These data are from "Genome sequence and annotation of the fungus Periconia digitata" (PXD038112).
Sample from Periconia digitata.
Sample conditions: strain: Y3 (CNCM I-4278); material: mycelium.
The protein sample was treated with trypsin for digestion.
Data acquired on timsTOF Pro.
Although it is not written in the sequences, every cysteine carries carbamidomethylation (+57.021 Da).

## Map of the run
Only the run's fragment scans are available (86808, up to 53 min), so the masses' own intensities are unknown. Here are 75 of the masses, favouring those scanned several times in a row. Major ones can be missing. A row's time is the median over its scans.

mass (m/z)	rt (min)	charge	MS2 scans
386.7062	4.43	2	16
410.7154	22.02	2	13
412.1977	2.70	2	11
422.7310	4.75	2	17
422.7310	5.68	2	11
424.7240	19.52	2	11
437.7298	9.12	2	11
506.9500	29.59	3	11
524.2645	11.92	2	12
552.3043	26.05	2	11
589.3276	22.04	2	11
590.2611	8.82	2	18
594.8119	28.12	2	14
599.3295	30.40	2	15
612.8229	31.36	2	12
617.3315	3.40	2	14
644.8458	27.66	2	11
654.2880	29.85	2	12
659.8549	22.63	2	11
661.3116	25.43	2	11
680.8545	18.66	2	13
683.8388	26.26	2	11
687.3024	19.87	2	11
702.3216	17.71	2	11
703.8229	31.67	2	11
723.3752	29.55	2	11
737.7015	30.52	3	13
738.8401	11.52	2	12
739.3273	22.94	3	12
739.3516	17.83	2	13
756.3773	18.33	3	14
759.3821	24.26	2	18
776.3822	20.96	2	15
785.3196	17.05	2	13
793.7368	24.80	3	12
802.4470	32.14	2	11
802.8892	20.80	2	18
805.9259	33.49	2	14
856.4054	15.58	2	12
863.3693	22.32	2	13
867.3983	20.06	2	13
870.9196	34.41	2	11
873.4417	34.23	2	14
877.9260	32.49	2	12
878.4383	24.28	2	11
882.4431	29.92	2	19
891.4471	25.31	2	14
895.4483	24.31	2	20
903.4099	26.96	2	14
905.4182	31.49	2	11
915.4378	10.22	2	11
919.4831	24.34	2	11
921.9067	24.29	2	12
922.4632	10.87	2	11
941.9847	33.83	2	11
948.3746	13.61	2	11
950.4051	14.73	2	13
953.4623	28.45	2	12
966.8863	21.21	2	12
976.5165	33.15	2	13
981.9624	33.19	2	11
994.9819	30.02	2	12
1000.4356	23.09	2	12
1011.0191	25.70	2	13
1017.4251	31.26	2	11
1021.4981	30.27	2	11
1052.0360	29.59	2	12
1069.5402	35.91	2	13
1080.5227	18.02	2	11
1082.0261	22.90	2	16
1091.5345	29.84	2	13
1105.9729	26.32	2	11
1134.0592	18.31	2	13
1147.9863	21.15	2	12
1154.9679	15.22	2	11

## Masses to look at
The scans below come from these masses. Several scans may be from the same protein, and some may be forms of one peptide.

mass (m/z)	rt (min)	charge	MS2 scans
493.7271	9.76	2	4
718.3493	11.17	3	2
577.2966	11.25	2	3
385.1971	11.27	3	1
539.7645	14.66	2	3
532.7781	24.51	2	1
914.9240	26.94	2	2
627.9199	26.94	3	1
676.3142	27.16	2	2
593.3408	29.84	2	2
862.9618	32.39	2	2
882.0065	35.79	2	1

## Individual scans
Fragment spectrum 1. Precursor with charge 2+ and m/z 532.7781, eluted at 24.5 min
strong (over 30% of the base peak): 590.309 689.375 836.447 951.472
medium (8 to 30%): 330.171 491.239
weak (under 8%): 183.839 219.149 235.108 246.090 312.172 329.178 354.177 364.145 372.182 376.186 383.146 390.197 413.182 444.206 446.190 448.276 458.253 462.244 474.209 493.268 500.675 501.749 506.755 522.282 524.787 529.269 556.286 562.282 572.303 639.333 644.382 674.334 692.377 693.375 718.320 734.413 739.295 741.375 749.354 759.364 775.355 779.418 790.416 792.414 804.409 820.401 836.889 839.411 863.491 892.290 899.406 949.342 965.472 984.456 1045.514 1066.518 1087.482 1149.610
Peptide: IDFVVTQDK (0.99)
Interpreted peaks:
internal VTQ: 329.178
y3-H2O: 372.182
b3: 376.186
y3: 390.197
internal VTQD: 444.206
y4-NH3: 474.209
y4: 491.239
y5-H2O: 572.303
y5: 590.309
y6: 689.375
y7: 836.447
y8: 951.472

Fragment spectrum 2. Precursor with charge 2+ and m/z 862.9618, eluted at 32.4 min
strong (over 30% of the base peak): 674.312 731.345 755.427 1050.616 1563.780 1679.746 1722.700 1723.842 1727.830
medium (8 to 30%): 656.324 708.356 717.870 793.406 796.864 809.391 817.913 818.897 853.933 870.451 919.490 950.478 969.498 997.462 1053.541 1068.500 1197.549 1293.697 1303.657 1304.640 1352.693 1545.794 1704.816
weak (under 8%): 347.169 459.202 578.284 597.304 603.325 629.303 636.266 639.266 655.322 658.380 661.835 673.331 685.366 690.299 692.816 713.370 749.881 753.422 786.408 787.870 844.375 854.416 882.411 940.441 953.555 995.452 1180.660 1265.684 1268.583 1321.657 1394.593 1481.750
Peptide: SMIVNEPVVPPDSVIK isolated at M+1 (0.90)
Interpreted peaks:
y6: 658.380
b6: 674.312
y14^2: 753.422
y7: 755.427
b8: 870.451
y9: 953.555
b9: 969.498
y10: 1050.616
y12: 1293.697

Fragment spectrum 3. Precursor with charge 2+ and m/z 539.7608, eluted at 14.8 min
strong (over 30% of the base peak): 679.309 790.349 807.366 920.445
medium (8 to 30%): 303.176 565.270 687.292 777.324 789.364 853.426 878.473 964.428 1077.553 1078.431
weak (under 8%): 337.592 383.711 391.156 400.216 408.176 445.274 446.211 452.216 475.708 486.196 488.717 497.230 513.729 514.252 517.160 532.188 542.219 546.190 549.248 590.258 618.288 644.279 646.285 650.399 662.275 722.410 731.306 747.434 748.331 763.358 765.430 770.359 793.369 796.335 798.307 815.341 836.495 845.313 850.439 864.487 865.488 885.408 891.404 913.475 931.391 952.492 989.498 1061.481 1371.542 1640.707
Peptide: SALQNFDQR (0.99)
Interpreted peaks:
y2: 303.176
internal FDQ: 391.156
b4: 400.216
y7-NH3^2: 452.216
b5-NH3: 497.230
b5: 514.252
y4: 565.270
y5-NH3: 662.275
y5: 679.309
y6-H2O: 789.364
y6-NH3: 790.349
y6: 807.366
y7: 920.445

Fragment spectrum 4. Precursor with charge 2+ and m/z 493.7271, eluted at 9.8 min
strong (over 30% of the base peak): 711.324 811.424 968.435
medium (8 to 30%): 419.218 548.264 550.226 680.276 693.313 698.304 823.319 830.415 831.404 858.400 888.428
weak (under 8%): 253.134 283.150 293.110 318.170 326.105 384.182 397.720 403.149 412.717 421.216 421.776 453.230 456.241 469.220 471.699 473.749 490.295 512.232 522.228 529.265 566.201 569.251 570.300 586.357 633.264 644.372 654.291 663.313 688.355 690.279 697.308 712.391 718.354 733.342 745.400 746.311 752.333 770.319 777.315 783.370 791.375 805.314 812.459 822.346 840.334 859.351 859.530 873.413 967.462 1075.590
Peptide: QFYETGNK (0.85)
Interpreted peaks:
y4: 419.218
y5: 548.264
b4-H2O: 550.226
y6-H2O: 693.313
y6: 711.324
b7-H2O: 822.346
b7-NH3: 823.319
y7: 858.400

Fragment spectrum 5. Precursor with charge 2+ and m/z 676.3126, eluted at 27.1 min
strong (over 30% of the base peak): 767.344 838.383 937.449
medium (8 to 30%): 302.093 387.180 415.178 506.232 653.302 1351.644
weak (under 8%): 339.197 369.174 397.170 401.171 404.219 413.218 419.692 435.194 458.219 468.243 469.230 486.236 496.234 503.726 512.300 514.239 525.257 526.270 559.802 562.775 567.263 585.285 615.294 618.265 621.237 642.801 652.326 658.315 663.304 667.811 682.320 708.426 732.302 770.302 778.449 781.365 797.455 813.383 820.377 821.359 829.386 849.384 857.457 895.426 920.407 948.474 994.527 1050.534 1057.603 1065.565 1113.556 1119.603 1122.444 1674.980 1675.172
Peptide: EGDLVANFAGCAK (0.99)
Interpreted peaks:
b3: 302.093
b4-H2O: 397.170
b4: 415.178
y8^2: 419.692
y4: 435.194
y9^2: 469.230
b5-H2O: 496.234
y5: 506.232
b5: 514.239
b6-H2O: 567.263
b6: 585.285
y6: 653.302
precursor-NH3^2: 667.811
y7: 767.344
y8-NH3: 821.359
y8: 838.383
y9-NH3: 920.407
y9: 937.449
y10: 1050.534

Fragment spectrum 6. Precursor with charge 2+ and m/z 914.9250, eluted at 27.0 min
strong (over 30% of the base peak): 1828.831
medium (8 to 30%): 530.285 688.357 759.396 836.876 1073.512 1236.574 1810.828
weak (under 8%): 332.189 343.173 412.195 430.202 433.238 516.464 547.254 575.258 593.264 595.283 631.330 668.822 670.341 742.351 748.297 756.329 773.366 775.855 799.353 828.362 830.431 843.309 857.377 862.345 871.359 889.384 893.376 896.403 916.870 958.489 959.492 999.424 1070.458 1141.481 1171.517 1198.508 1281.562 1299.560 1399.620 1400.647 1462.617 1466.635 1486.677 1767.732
Peptide: GVWSYYDQAAGTPTGQK (0.99)
Interpreted peaks:
y3: 332.189
b3: 343.173
b4-H2O: 412.195
b4: 430.202
y4: 433.238
y5: 530.285
b5-H2O: 575.258
b5: 593.264
y6: 631.330
y7-H2O: 670.341
y7: 688.357
b6: 756.329
y8: 759.396
y15-NH3^2: 828.362
y9: 830.431
y15^2: 836.876
b7: 871.359
y10: 958.489
y10 iso1: 959.492
b8: 999.424
b9: 1070.458
y11: 1073.512
b10: 1141.481
b11: 1198.508
y12: 1236.574
b12-H2O: 1281.562
b12: 1299.560
y13: 1399.620
y14: 1486.677
precursor: 1828.831

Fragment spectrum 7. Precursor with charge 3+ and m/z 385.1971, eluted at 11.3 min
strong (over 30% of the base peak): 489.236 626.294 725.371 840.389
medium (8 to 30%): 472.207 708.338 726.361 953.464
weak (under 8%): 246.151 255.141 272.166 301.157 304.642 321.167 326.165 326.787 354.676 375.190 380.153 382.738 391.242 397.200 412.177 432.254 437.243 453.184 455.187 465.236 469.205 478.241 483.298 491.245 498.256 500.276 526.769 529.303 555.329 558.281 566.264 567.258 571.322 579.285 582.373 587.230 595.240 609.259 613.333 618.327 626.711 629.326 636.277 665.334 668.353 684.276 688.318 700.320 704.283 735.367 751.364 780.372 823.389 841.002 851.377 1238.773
Peptide: TVLDVHNEAR (0.99)
Interpreted peaks:
y2: 246.151
y5-H2O^2: 304.642
y6-NH3^2: 354.676
y3: 375.190
y7-NH3^2: 412.177
y4-NH3: 472.207
y4: 489.236
y9^2: 526.769
y5-NH3: 609.259
y5: 626.294
y6-NH3: 708.338
y6: 725.371
y7: 840.389
y8: 953.464

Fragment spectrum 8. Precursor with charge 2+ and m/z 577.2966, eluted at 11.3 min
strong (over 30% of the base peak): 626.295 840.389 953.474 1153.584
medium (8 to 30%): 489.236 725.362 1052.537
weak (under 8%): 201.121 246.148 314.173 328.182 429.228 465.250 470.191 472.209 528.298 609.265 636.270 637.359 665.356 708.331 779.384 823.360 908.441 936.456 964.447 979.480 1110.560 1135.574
The same neutral mass as scan 7, at another charge and at about the same time. The peaks in common include that scan's y4, y5, y6, y7 and y8.
Peptide: TVLDVHNEAR (0.99)
Interpreted peaks:
b2: 201.121
internal VLD: 328.182
b4: 429.228
y4-NH3: 472.209
y4: 489.236
b5: 528.298
y5-NH3: 609.265
y5: 626.295
a6: 637.359
b6: 665.356
y6-NH3: 708.331
y6: 725.362
y7-NH3: 823.360
y7: 840.389
b8: 908.441
y8-NH3: 936.456
y8: 953.474
b9: 979.480
y9: 1052.537
precursor: 1153.584

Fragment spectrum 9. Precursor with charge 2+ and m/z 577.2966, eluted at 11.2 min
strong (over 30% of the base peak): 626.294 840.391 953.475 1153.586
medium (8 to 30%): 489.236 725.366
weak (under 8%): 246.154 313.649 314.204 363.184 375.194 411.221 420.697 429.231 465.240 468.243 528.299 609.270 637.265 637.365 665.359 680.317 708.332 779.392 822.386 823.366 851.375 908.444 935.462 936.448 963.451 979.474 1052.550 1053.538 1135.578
Same precursor as scan 8 and at about the same time. Shared peaks include scan 8's b8, b9, y4, y5, y6, y7, y8 and y9.
Peptide: TVLDVHNEAR (0.99)
Interpreted peaks:
y2: 246.154
y5^2: 313.649
b3: 314.204
y6^2: 363.184
y3: 375.194
b4-H2O: 411.221
y7^2: 420.697
b4: 429.231
internal LDVH: 465.240
y4: 489.236
b5: 528.299
y5-NH3: 609.270
y5: 626.294
a6: 637.365
b6: 665.359
y6-NH3: 708.332
y6: 725.366
b7: 779.392
y7-H2O: 822.386
y7-NH3: 823.366
y7: 840.391
b8: 908.444
y8-H2O: 935.462
y8-NH3: 936.448
y8: 953.475
b9: 979.474
y9: 1052.550
precursor: 1153.586

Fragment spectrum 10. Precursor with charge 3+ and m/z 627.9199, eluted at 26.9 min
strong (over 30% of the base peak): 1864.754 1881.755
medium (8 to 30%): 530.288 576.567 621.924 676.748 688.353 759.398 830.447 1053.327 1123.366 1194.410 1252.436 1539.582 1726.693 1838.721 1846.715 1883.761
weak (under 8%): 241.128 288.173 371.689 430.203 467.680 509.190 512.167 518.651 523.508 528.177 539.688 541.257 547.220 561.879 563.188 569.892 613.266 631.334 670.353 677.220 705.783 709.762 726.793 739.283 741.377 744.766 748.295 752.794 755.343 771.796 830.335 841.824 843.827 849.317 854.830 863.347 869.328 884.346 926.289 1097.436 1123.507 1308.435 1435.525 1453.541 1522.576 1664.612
Relative to scan 6, the neutral mass is about 52.90 Da heavier. The peaks in common include that scan's b4, y5, y6, y7, y8 and y9. Shifted by that mass, divided by the ion's charge: that scan's b9 to 1123.366, b10 to 1194.410, y14 to 1539.582, y15^2 to 863.347.
Peptide: GVWSYYDQAAGTPTGQK plus an iron(III) ion in place of three protons (+52.911 Da), site not determined (0.90)
Interpreted peaks:
y8-NH3^2: 371.689
b4: 430.203
y5: 530.288
precursor-H2O^3: 621.924
y6: 631.334
y7-H2O: 670.353
y7: 688.353
y13^2: 726.793
y8-H2O: 741.377
y8: 759.398
y9: 830.447
y15-NH3^2: 854.830
y15^2: 863.347
b9: 1123.366
b10: 1194.410
y13-NH3: 1435.525
y14-NH3: 1522.576
y14: 1539.582
precursor: 1881.755

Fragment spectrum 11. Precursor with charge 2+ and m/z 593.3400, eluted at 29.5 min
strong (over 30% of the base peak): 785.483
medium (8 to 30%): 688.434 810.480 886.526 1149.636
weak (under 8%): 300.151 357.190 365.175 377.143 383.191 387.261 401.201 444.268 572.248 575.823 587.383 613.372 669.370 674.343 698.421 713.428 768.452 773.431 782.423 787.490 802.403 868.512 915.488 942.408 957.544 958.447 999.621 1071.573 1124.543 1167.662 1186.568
Peptide: EGLTPTSIIVR (0.99)
Interpreted peaks:
b3: 300.151
b4-H2O: 383.191
b4: 401.201
y5: 587.383
y6: 688.434
y7-NH3: 768.452
y7: 785.483
y8-H2O: 868.512
y8: 886.526
y9: 999.621

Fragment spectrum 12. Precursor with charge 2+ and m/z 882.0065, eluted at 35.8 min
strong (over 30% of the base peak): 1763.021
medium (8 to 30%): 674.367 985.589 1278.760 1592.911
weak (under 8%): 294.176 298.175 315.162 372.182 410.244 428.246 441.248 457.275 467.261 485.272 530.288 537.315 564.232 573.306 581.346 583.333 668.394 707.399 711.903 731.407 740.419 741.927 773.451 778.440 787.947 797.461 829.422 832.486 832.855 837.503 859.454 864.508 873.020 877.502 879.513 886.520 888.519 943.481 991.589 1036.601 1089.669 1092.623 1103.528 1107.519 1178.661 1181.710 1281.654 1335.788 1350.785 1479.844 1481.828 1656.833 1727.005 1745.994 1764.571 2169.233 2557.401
Peptide: VAIGSGPPVVIVTTIDPK (0.99)
Interpreted peaks:
internal IGSG: 315.162
b5-H2O: 410.244
b5: 428.246
a6: 457.275
b6-H2O: 467.261
b6: 485.272
y13^2: 668.394
y6: 674.367
y14^2: 711.903
y15-H2O^2: 731.407
y15^2: 740.419
y7: 773.451
b9: 778.440
y16-H2O^2: 787.947
y17^2: 832.486
precursor-H2O^2: 873.020
b10: 877.502
y8: 886.520
y9: 985.589
b12: 1089.669
y11: 1181.710
y12: 1278.760
y13: 1335.788
y15: 1479.844
y16: 1592.911
precursor: 1763.021

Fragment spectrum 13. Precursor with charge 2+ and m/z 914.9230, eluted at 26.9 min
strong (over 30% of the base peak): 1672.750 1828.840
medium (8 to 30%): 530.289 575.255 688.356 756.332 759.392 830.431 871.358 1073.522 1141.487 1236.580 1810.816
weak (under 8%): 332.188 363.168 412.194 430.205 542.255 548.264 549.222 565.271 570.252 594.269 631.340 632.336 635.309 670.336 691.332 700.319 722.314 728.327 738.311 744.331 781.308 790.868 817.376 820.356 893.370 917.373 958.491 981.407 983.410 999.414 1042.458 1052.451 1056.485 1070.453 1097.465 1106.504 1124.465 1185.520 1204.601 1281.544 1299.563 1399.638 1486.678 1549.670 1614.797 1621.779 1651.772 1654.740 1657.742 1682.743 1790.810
Same precursor as scan 6 and at about the same time. Shared peaks include scan 6's y7, y8, y9, y10, y11, y12, y13 and y14.
Peptide: GVWSYYDQAAGTPTGQK (0.99)
Interpreted peaks:
y3: 332.188
b4-H2O: 412.194
b4: 430.205
y5: 530.289
b5-H2O: 575.255
y6: 631.340
y7: 688.356
y13^2: 700.319
b6-H2O: 738.311
b6: 756.332
y8: 759.392
y9: 830.431
b7: 871.358
y10: 958.491
b8-H2O: 981.407
b8: 999.414
a9: 1042.458
b9-H2O: 1052.451
y11-NH3: 1056.485
b9: 1070.453
y11: 1073.522
b10-NH3: 1124.465
b10: 1141.487
y12: 1236.580
b12-H2O: 1281.544
b12: 1299.563
y13: 1399.638
y14: 1486.678
y15-H2O: 1654.740
y15: 1672.750
b16: 1682.743
precursor: 1828.840

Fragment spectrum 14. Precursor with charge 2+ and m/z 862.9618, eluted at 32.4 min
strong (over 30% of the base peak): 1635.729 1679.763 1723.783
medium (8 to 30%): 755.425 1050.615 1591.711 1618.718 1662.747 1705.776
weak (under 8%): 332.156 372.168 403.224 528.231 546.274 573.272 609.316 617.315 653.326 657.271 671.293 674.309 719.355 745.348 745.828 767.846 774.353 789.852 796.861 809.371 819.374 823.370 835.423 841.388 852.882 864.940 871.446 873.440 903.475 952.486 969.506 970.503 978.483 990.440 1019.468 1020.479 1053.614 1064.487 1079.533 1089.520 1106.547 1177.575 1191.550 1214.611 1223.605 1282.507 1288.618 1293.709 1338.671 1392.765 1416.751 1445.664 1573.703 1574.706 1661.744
Peptide: SMIVNEPVVPPDSVIK isolated at M+1 (0.45)
Interpreted peaks:
b3: 332.156
b6: 674.309
y7: 755.425
b9-NH3: 952.486
b9: 969.506
b9 iso1: 970.503
y10: 1050.615
y12: 1293.709
y13: 1392.765

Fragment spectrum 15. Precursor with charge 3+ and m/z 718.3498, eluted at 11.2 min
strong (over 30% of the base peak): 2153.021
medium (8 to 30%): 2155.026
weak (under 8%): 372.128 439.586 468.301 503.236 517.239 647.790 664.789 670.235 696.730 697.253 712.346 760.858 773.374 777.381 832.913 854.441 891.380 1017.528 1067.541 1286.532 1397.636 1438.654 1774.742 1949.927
Peptide: SDTGKPTAEQANVHTLPGSDK (0.60)
Interpreted peaks:
y5: 503.236
precursor-H2O^3: 712.346
b15-NH3^2: 760.858
y16^2: 832.913
y8: 854.441
y10: 1067.541

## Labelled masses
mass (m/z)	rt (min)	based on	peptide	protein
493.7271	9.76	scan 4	QFYETGNK	RRM domain-containing protein (A0A9W4XR55)
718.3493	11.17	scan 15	SDTGKPTAEQANVHTLPGSDK (uncertain)	RRM domain-containing protein (A0A9W4XR55), if the peptide is right
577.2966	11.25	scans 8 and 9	TVLDVHNEAR	RRM domain-containing protein (A0A9W4XR55)
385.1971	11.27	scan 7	TVLDVHNEAR	RRM domain-containing protein (A0A9W4XR55)
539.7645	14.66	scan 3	SALQNFDQR	RRM domain-containing protein (A0A9W4XR55)
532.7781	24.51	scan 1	IDFVVTQDK	Glycosyltransferase family 34 protein (A0A9W4U5G3)
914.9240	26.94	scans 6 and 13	GVWSYYDQAAGTPTGQK	RRM domain-containing protein (A0A9W4XR55)
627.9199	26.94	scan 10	GVWSYYDQAAGTPTGQK with an iron(III) ion in place of three protons (+52.911 Da); the site is not settled	RRM domain-containing protein (A0A9W4XR55)
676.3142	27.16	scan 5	EGDLVANFAGCAK	Glycosyltransferase family 34 protein (A0A9W4U5G3)
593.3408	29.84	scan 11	EGLTPTSIIVR	Glycosyltransferase family 34 protein (A0A9W4U5G3)
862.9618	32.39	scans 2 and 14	SMIVNEPVVPPDSVIK isolated at M+1	Glycosyltransferase family 34 protein (A0A9W4U5G3)
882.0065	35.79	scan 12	VAIGSGPPVVIVTTIDPK	Glycosyltransferase family 34 protein (A0A9W4U5G3)

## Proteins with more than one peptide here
- Scans 1, 2, 5, 11 and 12: 5 peptides of Glycosyltransferase family 34 protein (PDIGIT_LOCUS1039, A0A9W4U5G3). These scans cover residues 77-94, 183-198, 208-227 and 296-308 of its 330 residues. Scan 14 may belong here too.
- Scans 3, 4, 6, 7, 8, 9, 10 and 13: 4 peptides of RRM domain-containing protein (PDIGIT_LOCUS13774, A0A9W4XR55). These scans cover residues 143-151, 177-193 and 196-213 of its 277 residues. Scan 15 may belong here too.